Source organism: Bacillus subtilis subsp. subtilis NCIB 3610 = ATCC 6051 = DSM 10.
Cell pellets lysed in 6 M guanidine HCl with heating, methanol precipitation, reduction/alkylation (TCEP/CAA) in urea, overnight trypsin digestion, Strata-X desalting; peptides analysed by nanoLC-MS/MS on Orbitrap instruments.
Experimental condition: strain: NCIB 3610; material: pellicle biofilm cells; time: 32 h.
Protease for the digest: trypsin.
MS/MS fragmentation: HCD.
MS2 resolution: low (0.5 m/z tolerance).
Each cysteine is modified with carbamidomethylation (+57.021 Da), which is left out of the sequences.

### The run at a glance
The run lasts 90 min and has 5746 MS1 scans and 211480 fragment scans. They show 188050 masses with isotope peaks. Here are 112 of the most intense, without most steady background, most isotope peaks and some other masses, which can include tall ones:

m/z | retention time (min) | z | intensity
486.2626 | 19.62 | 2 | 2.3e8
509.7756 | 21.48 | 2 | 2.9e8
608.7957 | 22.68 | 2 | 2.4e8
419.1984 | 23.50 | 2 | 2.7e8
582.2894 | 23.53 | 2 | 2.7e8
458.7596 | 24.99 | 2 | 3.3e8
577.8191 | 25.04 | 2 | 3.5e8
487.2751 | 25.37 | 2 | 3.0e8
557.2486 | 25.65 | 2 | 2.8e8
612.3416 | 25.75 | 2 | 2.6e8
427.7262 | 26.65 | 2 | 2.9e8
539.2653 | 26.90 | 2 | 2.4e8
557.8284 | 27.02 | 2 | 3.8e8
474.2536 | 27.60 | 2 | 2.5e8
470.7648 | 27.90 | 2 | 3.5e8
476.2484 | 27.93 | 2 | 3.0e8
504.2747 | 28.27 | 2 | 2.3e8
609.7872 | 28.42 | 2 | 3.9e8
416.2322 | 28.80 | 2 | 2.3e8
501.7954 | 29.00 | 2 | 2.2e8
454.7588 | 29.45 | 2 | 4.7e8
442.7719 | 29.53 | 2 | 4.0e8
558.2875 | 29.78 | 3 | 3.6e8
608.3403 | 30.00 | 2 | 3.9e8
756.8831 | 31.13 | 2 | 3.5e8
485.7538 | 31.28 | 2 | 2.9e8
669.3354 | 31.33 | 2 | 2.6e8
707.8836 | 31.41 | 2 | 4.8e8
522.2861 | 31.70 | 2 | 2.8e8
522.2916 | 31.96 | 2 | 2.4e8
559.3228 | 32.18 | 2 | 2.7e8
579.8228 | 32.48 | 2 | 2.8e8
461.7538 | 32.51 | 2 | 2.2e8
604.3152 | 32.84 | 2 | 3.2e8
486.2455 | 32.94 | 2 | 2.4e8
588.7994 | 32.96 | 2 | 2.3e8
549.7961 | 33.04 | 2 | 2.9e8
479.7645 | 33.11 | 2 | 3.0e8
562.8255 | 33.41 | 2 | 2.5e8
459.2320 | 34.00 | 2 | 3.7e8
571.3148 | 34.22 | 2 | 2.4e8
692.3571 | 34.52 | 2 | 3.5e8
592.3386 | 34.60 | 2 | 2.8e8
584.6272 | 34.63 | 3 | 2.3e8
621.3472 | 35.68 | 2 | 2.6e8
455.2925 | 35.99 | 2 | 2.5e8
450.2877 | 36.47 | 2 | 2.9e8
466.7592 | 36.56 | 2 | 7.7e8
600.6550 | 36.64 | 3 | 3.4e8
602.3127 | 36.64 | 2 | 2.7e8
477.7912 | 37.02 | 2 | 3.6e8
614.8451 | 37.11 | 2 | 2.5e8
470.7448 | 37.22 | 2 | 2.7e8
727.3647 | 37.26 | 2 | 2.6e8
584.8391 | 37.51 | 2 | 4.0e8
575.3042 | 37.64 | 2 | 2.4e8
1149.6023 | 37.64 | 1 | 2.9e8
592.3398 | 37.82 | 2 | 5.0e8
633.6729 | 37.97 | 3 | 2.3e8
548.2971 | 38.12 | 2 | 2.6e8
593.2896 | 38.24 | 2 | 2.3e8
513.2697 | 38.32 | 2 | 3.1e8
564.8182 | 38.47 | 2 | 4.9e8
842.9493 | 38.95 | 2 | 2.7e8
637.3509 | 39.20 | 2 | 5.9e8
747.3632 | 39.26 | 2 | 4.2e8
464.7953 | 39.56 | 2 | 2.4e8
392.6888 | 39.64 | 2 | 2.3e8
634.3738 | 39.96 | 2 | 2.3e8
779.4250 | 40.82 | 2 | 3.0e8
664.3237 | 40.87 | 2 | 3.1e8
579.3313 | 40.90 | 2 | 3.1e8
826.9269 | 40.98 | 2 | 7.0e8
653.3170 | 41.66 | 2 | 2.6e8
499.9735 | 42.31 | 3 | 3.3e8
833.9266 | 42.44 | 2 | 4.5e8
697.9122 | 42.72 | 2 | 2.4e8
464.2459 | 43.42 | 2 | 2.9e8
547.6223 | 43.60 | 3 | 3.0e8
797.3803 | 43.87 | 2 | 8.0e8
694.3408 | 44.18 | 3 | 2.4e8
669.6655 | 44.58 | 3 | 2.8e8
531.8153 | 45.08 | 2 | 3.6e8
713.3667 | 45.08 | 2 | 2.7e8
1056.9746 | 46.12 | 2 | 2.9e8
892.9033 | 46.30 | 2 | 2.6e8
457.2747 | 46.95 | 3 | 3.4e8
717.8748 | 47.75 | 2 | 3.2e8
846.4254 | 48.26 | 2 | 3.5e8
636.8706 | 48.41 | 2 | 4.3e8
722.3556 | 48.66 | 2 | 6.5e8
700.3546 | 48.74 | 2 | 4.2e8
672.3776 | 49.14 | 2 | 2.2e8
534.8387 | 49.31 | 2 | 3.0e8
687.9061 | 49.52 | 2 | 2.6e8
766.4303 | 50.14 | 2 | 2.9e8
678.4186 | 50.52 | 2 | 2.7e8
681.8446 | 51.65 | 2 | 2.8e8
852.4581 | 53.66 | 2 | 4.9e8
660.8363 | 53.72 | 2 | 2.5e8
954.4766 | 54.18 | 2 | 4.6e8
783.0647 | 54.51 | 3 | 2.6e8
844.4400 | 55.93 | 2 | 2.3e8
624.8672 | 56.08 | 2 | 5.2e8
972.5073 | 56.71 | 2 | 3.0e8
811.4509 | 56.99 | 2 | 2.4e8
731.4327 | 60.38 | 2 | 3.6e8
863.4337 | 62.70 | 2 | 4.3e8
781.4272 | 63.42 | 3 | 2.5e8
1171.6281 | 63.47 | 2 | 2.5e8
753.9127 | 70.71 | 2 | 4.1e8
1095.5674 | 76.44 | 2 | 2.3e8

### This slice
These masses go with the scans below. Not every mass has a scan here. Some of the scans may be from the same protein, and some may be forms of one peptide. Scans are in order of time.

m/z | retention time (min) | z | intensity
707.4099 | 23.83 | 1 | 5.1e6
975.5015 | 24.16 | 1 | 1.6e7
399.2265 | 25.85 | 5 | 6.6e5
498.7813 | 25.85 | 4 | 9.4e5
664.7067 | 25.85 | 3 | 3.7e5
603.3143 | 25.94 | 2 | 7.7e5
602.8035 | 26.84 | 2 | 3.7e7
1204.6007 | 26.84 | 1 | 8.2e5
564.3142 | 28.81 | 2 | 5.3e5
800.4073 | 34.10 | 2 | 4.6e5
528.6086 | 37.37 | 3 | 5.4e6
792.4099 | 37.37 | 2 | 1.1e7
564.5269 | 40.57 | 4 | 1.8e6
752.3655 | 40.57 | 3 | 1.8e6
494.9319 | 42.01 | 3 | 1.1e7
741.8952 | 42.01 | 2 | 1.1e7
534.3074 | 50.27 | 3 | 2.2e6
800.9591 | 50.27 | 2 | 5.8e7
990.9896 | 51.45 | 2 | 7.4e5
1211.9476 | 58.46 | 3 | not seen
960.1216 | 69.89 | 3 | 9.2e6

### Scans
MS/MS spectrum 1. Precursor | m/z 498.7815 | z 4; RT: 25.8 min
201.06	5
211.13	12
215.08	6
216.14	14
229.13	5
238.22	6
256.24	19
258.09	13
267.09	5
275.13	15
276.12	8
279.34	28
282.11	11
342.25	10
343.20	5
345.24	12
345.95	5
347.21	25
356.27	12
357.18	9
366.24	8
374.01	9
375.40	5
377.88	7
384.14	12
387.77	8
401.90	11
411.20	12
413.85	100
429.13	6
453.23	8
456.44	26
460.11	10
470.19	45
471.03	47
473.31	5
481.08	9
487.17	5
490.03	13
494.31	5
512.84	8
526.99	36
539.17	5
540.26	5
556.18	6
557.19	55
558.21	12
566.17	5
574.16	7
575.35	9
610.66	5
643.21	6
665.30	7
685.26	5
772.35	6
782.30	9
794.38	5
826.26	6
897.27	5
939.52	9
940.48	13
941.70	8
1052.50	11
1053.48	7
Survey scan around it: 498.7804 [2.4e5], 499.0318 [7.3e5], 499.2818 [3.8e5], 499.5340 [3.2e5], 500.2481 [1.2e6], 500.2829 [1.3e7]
Peptide: HHVLSHDIIPASKPIAEK
Estimated confidence: 0.99
Source protein: Uncharacterized HTH-type transcriptional regulator YurK (yurK, O32152)
Assigned peaks: 258.09 y2-H2O or b2-NH3, 275.13 b2, 279.34 y5^2+, 347.21 y3, 356.27 b6^2+ or b3-H2O, 374.01 b3, 413.85 b7^2+, 460.11 y4, 470.19 b8^2+, 471.03 y9^2+, 487.17 b4, 526.99 b9^2+, 539.17 y5-H2O, 556.18 b5-H2O, 557.19 y5, 558.21 y5 iso1, 574.16 b5, 685.26 y6, 772.35 y7, 826.26 b7, 939.52 b8, 940.48 y9, 1052.50 b9

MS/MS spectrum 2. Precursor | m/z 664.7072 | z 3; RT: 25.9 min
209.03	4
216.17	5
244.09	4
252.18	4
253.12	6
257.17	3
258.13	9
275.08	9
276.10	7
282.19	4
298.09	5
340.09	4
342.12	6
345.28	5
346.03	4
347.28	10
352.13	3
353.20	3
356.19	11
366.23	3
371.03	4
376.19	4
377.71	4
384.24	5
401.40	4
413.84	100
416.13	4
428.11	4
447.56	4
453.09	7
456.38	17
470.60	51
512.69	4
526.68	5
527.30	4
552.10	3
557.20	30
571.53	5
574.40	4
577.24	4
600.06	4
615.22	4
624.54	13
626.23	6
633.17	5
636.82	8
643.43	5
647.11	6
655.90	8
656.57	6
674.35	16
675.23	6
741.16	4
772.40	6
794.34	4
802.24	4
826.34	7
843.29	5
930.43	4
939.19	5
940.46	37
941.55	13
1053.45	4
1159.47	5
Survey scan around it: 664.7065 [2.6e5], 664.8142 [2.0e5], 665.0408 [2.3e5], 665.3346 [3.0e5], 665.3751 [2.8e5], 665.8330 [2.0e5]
The same neutral mass as scan 1, at another charge and at about the same time. The peaks in common include that scan's b2, b5, b7, b7^2+, y5, y7 and y9.
Peptide: HHVLSHDIIPASKPIAEK
Estimated confidence: 0.99
Source protein: Uncharacterized HTH-type transcriptional regulator YurK (yurK, O32152)
Assigned peaks: 244.09 b4^2+, 258.13 y2-H2O, 275.08 b2, 347.28 y3 or b6-H2O^2+, 356.19 b6^2+ or b3-H2O, 413.84 b7^2+, 470.60 y9^2+ or b8^2+, 557.20 y5, 574.40 b5, 772.40 y7, 826.34 b7, 940.46 y9, 941.55 y9 iso1

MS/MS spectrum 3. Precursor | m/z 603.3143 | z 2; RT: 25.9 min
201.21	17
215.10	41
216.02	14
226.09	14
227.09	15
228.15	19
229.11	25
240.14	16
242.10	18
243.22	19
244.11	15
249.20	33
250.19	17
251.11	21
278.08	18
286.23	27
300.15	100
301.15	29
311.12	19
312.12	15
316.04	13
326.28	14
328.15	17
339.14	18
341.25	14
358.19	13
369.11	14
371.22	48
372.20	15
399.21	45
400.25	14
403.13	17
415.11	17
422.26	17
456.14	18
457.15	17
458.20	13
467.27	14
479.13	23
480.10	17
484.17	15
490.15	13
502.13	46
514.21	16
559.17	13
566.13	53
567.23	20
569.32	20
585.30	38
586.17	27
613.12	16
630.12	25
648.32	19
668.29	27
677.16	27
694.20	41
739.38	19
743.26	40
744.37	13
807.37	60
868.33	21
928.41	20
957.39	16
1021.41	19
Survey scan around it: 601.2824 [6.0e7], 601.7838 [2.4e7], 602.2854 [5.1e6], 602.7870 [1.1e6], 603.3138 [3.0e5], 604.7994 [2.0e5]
Peptide: LADVIQSGGM(ox)AK
Estimated confidence: 0.99
Source protein: Probable ribosome maturation protein RlbA (rlbA, P05650)
Assigned peaks: 300.15 b3, 371.22 a4, 399.21 b4, 400.25 b4 iso1, 422.26 y4, 479.13 y5, 484.17 a5, 566.13 y6, 567.23 y6 iso1, 694.20 y7, 807.37 y8, 1021.41 y10

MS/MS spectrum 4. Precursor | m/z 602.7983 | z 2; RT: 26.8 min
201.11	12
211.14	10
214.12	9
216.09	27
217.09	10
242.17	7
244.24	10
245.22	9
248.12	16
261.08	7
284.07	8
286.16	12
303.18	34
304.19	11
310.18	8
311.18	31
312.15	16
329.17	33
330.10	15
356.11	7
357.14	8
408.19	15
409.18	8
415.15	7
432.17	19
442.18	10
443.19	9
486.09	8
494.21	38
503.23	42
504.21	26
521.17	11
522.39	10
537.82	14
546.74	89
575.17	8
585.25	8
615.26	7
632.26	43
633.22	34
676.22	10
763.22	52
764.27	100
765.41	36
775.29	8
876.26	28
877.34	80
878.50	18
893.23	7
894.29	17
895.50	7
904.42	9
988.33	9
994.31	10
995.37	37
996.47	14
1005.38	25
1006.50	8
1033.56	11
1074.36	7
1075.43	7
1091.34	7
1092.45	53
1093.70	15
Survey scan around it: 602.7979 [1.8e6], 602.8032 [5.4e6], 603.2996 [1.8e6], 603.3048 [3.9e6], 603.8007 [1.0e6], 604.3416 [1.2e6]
Peptide: LPTENELCTK
Estimated confidence: 0.95
Source protein: Uncharacterized HTH-type transcriptional regulator YurK (yurK, O32152)
Assigned peaks: 211.14 b2, 248.12 y2, 284.07 a3, 408.19 y3, 521.17 y4, 546.74 y9^2+, 764.27 y6, 765.41 y6 iso1, 876.26 y7-NH3, 893.23 y7, 994.31 y8, 1074.36 y9-NH3, 1091.34 y9

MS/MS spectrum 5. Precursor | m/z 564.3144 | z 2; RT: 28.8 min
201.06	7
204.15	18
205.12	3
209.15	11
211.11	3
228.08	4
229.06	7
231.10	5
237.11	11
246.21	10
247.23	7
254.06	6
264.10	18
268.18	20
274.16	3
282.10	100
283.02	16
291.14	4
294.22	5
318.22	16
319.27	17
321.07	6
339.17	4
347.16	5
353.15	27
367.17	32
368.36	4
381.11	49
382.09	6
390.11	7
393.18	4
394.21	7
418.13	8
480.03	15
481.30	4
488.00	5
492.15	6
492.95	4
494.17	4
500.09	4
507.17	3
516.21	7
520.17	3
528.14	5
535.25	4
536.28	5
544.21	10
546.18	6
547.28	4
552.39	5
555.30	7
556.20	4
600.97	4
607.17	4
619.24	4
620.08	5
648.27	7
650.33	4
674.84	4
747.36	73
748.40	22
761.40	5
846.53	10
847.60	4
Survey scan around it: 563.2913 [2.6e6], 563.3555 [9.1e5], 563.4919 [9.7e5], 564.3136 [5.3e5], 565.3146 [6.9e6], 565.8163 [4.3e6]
Peptide: SGHVPGIIYGK
Estimated confidence: 0.99
Source protein: General stress protein Ctc (ctc, P14194)
Assigned peaks: 204.15 y2, 254.06 a3, 264.10 b3-H2O, 268.18 b6^2+, 282.10 b3, 353.15 a4, 367.17 y3, 368.36 y3 iso1, 381.11 b4, 382.09 b4 iso1, 535.25 b6, 648.27 b7, 650.33 y6, 747.36 y7, 748.40 y7 iso1, 761.40 b8, 846.53 y8, 847.60 y8 iso1

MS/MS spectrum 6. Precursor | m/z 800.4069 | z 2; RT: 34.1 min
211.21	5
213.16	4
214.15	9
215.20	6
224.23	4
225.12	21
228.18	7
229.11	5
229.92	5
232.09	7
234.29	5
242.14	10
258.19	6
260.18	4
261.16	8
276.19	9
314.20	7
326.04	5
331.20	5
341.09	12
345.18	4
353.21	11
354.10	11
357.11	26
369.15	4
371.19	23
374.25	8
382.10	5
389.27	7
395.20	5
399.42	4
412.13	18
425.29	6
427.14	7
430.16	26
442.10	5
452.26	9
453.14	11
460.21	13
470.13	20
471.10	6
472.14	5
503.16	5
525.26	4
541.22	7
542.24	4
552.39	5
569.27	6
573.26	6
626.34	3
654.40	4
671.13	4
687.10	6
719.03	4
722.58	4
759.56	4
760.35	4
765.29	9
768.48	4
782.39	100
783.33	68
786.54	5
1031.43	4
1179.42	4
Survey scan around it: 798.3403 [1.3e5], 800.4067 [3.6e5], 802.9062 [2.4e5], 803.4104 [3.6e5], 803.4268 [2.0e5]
Peptide: HSVM(ox)VTDLQTDPLK
Estimated confidence: 0.90
Source protein: General stress protein Ctc (ctc, P14194)
Assigned peaks: 225.12 b2, 242.14 y2-H2O, 260.18 y2, 357.11 y3, 453.14 b4-H2O, 552.39 b5-H2O, 573.26 y5, 768.48 b7-H2O, 786.54 b7

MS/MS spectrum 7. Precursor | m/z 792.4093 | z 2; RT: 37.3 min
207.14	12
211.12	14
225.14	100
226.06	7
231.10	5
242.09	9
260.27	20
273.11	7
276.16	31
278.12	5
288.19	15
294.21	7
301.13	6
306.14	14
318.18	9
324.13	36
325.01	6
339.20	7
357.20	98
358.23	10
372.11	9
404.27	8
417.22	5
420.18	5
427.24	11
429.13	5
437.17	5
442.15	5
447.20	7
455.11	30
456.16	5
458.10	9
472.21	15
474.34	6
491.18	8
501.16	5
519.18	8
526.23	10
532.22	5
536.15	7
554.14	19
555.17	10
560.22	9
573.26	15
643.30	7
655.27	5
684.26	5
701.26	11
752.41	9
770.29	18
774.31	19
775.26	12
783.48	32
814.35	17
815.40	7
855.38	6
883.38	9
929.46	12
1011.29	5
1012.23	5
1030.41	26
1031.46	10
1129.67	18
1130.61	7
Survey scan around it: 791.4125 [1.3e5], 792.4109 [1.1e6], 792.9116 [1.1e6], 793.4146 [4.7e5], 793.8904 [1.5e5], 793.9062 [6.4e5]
Relative to scan 6, this peptide measures about 16.00 Da lighter. Recurring here: scan 6's b2, y2, y3 and y5. Moved by the same mass: that scan's b7 to 770.29.
Peptide: HSVMVTDLQTDPLK
Estimated confidence: 0.99
Source protein: General stress protein Ctc (ctc, P14194)
Assigned peaks: 207.14 b2-H2O, 225.14 b2, 242.09 y2-H2O, 260.27 y2, 306.14 b3-H2O, 324.13 b3, 339.20 y3-H2O, 357.20 y3, 358.23 y3 iso1, 427.24 a4, 437.17 b4-H2O, 455.11 b4, 456.16 b4 iso1, 472.21 y4, 526.23 a5, 536.15 b5-H2O, 554.14 b5, 573.26 y5, 655.27 b6, 684.26 y6-NH3, 701.26 y6, 752.41 b7-H2O, 770.29 b7, 783.48 precursor-H2O^2+, 814.35 y7, 815.40 y7 iso1, 855.38 a8, 883.38 b8, 929.46 y8, 1011.29 b9, 1030.41 y9, 1031.46 y9 iso1, 1129.67 y10, 1130.61 y10 iso1

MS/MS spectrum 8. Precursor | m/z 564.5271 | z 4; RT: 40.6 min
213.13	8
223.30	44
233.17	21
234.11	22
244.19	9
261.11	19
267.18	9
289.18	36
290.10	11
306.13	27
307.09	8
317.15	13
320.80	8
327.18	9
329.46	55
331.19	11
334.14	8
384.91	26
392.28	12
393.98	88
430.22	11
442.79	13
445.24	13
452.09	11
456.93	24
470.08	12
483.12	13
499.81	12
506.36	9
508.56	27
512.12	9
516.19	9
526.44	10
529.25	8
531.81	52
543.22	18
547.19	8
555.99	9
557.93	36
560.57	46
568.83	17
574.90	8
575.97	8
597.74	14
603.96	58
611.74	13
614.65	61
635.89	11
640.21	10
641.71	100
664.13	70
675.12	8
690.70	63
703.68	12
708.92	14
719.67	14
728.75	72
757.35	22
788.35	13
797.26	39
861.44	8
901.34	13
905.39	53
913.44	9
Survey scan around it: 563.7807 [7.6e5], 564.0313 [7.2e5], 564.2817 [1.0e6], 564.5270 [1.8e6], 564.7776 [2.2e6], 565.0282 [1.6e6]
Peptide: WFLSEHEVLVNDEPDNRR
Estimated confidence: 0.99
Source protein: Probable ribosome maturation protein RlbA (rlbA, P05650)
Assigned peaks: 223.30 y3^2+, 306.13 a2, 329.46 y5^2+, 331.19 y2, 334.14 b2, 393.98 y6^2+, 445.24 y3, 516.19 b4-H2O, 531.81 y13^3+, 543.22 y4-NH3, 557.93 y9^2+, 603.96 y15^3+, 614.65 y10^2+, 641.71 y16^3+, 664.13 y11^2+, 690.70 y17^3+, 728.75 y12^2+, 797.26 y13^2+, 861.44 y14^2+, 901.34 y7, 905.39 y15^2+

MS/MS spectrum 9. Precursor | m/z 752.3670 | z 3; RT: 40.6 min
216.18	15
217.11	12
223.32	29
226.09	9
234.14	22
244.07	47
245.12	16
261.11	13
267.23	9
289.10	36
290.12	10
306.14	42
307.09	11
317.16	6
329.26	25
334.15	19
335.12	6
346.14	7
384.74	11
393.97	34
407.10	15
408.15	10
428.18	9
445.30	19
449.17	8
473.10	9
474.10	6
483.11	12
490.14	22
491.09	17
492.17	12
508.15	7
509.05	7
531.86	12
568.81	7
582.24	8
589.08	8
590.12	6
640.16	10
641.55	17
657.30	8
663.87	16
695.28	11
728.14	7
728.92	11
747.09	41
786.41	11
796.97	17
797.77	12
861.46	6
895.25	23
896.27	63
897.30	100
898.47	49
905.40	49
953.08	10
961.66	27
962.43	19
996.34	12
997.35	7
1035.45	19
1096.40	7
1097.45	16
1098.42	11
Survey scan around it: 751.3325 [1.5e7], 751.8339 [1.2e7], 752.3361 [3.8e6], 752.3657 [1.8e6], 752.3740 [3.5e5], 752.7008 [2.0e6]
Same neutral mass as scan 8, in a different charge state and at about the same time. The peaks in common include that scan's y5^2+, y6^2+, y11^2+, y13^2+, y13^3+, y14^2+, y15^2+ and y16^3+.
Peptide: WFLSEHEVLVNDEPDNRR
Estimated confidence: 0.99
Source protein: Probable ribosome maturation protein RlbA (rlbA, P05650)
Assigned peaks: 223.32 y3^2+, 306.14 a2, 329.26 y5^2+, 334.15 b2, 393.97 y6^2+, 428.18 y3-NH3, 445.30 y3, 508.15 y8^2+, 531.86 y13^3+, 641.55 y16^3+, 657.30 y5, 663.87 y11^2+, 786.41 y6, 796.97 y13^2+, 861.46 y14^2+, 905.40 y15^2+, 961.66 y16^2+, 1035.45 y17^2+

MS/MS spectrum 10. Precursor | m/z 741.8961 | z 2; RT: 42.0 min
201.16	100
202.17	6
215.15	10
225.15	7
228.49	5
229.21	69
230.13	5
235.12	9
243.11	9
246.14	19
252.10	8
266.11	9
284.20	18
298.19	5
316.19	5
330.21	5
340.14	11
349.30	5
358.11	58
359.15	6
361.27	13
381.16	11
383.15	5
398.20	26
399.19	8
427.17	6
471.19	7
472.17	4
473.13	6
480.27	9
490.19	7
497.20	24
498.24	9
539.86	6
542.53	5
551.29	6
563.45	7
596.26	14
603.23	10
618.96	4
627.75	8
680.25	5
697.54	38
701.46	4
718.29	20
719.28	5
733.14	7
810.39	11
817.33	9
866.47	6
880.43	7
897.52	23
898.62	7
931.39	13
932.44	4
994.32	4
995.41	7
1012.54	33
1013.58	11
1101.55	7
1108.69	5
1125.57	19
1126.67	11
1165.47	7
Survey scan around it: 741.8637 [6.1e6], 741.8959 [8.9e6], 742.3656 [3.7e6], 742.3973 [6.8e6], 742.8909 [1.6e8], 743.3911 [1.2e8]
Peptide: DLELDSLTVVNHK
Estimated confidence: 0.99
Source protein: Uncharacterized protein YkvS (ykvS, O31684)
Assigned peaks: 201.16 a2, 229.21 b2, 266.11 y2-H2O, 284.20 y2, 330.21 a3, 340.14 b3-H2O, 349.30 y6^2+, 358.11 b3, 359.15 b3 iso1, 381.16 y3-NH3, 398.20 y3, 399.19 y3 iso1, 471.19 b4, 480.27 y4-NH3, 497.20 y4, 498.24 y4 iso1, 563.45 y10^2+, 596.26 y5, 627.75 y11^2+, 697.54 y6, 810.39 y7, 880.43 y8-NH3, 897.52 y8, 898.62 y8 iso1, 995.41 y9-NH3, 1012.54 y9, 1013.58 y9 iso1, 1125.57 y10, 1126.67 y10 iso1

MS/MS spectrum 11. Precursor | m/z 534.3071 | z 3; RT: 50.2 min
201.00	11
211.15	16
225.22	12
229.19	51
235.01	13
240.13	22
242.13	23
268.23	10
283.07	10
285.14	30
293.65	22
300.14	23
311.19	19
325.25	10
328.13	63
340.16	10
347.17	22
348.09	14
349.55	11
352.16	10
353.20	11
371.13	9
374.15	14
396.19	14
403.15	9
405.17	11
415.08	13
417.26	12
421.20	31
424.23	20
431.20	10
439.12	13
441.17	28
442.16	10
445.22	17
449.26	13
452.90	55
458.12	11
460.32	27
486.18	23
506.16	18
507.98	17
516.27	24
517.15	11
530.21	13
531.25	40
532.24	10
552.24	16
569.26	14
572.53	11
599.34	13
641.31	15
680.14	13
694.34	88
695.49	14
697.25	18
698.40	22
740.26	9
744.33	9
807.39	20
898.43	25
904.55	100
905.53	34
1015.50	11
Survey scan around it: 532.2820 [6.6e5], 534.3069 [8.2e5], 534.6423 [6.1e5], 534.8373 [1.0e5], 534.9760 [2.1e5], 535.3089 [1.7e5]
Peptide: NGGVLQQPLYALTVK
Estimated confidence: 0.99
Source protein: General stress protein Ctc (ctc, P14194)
Assigned peaks: 201.00 a3, 229.19 b3 or y2-NH3, 285.14 b6^2+, 300.14 a4, 328.13 b4, 340.16 b7-H2O^2+, 347.17 y3, 441.17 b5, 442.16 b5 iso1, 445.22 b9-H2O^2+, 452.90 y8^2+, 460.32 y4, 531.25 y5, 532.24 y5 iso1, 552.24 b6-NH3, 569.26 b6, 694.34 y6, 695.49 y6 iso1, 697.25 b7, 744.33 y14^2+, 807.39 y7, 904.55 y8, 905.53 y8 iso1

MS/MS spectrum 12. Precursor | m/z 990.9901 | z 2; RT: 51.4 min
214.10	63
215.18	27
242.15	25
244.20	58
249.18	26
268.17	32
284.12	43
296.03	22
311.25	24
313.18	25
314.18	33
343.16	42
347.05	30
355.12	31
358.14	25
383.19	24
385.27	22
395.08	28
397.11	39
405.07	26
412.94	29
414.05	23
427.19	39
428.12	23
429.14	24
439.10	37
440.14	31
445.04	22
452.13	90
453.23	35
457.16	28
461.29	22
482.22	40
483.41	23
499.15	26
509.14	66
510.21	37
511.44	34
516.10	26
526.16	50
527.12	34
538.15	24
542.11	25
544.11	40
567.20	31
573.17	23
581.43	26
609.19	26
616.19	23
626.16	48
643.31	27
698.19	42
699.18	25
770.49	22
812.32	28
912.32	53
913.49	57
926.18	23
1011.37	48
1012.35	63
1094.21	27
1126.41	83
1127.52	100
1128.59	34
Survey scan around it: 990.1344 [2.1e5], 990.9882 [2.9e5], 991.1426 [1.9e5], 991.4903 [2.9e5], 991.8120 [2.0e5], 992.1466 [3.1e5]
Peptide: VNENSVIVDVTIMDNYR
Estimated confidence: 0.99
Source protein: Uncharacterized protein YkvS (ykvS, O31684)
Assigned peaks: 214.10 b2, 343.16 b3, 429.14 a4, 439.10 b4-H2O, 452.13 y3, 453.23 y3 iso1, 457.16 b4, 516.10 a5, 526.16 b5-H2O, 544.11 b5, 567.20 y4, 626.16 b6-NH3, 643.31 b6, 698.19 y5, 699.18 y5 iso1, 912.32 y7, 1011.37 y8, 1126.41 y9

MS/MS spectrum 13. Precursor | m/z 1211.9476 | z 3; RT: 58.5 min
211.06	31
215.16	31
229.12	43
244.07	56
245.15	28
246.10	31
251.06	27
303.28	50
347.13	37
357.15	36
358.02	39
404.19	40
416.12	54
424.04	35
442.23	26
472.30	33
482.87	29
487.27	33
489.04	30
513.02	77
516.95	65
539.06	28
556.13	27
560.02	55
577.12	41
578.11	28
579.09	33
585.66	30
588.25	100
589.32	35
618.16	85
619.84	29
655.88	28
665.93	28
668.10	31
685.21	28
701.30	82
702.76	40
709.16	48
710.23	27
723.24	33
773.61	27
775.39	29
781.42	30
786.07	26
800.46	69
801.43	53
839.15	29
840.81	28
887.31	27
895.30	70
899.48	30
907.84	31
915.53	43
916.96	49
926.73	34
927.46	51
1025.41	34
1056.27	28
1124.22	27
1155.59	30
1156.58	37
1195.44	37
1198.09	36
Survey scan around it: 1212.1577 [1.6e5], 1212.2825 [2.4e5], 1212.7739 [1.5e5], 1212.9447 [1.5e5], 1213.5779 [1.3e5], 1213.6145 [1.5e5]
Peptide: NEITHADFQVVNMSEDIEVEVPIHLTGEAIGVK
Estimated confidence: 0.90
Source protein: General stress protein Ctc (ctc, P14194)
Assigned peaks: 244.07 b2, 246.10 y2, 303.28 y3, 357.15 b3, 416.12 y4, 487.27 y5, 685.21 b12^2+, 781.42 b7, 887.31 y9, 1056.27 b9, 1155.59 b10

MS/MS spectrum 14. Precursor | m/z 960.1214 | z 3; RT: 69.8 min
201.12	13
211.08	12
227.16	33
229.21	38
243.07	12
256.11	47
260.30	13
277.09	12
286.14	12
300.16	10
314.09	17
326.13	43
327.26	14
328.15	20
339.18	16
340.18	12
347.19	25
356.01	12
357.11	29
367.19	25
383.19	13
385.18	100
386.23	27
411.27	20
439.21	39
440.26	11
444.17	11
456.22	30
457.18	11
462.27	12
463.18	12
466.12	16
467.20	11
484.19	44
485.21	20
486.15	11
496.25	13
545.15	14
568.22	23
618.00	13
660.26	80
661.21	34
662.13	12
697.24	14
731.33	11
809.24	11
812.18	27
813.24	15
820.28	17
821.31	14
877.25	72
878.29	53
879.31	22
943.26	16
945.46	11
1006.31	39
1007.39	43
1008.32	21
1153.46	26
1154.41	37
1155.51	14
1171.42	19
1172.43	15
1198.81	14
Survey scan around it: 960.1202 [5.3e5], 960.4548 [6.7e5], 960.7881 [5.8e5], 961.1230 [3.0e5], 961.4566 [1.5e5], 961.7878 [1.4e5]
Peptide: GVVEVPEVLEEDMIDAFEGCPTDSIK
Estimated confidence: 0.90
Source protein: Ferredoxin (fer, P50727)
Assigned peaks: 243.07 y2-NH3, 256.11 b3, 347.19 y3, 357.11 a4, 367.19 b4-H2O, 385.18 b4, 386.23 b4 iso1, 439.21 y8^2+, 444.17 y4-H2O, 456.22 a5, 462.27 y4, 466.12 b5-H2O, 484.19 b5, 660.26 y6, 661.21 y6 iso1, 809.24 b8, 820.28 y7, 877.25 y8, 1006.31 y9, 1153.46 y10

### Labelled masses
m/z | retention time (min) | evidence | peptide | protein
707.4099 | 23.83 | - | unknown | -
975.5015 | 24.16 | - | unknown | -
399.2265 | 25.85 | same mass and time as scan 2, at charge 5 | HHVLSHDIIPASKPIAEK | yurK
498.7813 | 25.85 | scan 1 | HHVLSHDIIPASKPIAEK | yurK
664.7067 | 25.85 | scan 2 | HHVLSHDIIPASKPIAEK | yurK
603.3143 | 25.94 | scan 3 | LADVIQSGGM(ox)AK | rlbA
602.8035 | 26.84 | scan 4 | LPTENELCTK | yurK
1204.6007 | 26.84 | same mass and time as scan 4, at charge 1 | LPTENELCTK | yurK
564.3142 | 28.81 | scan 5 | SGHVPGIIYGK | ctc
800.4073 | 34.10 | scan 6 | HSVM(ox)VTDLQTDPLK | ctc
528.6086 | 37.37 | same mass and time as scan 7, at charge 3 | HSVMVTDLQTDPLK | ctc
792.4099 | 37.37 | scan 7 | HSVMVTDLQTDPLK | ctc
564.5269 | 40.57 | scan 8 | WFLSEHEVLVNDEPDNRR | rlbA
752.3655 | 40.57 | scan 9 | WFLSEHEVLVNDEPDNRR | rlbA
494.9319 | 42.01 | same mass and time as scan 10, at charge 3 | DLELDSLTVVNHK | ykvS
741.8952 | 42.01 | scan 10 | DLELDSLTVVNHK | ykvS
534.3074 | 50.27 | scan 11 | NGGVLQQPLYALTVK | ctc
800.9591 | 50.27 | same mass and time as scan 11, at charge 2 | NGGVLQQPLYALTVK | ctc
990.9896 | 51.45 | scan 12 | VNENSVIVDVTIMDNYR | ykvS
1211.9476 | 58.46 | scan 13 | NEITHADFQVVNMSEDIEVEVPIHLTGEAIGVK | ctc
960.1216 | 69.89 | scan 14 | GVVEVPEVLEEDMIDAFEGCPTDSIK | fer

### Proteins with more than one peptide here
- Scans 1, 2 and 4: 2 peptides of Uncharacterized HTH-type transcriptional regulator YurK (yurK, O32152). These scans cover residues 33-42 and 101-118 of its 242 residues.
- Scans 3, 8 and 9: 2 peptides of Probable ribosome maturation protein RlbA (rlbA, P05650). These scans cover residues 20-49 of its 71 residues.
- Scans 5, 6, 7, 11 and 13: 4 peptides of General stress protein Ctc (ctc, P14194). These scans cover residues 23-33 and 69-130 of its 204 residues.
- Scans 10 and 12: 2 peptides of Uncharacterized protein YkvS (ykvS, O31684). These scans cover residues 23-52 of its 61 residues.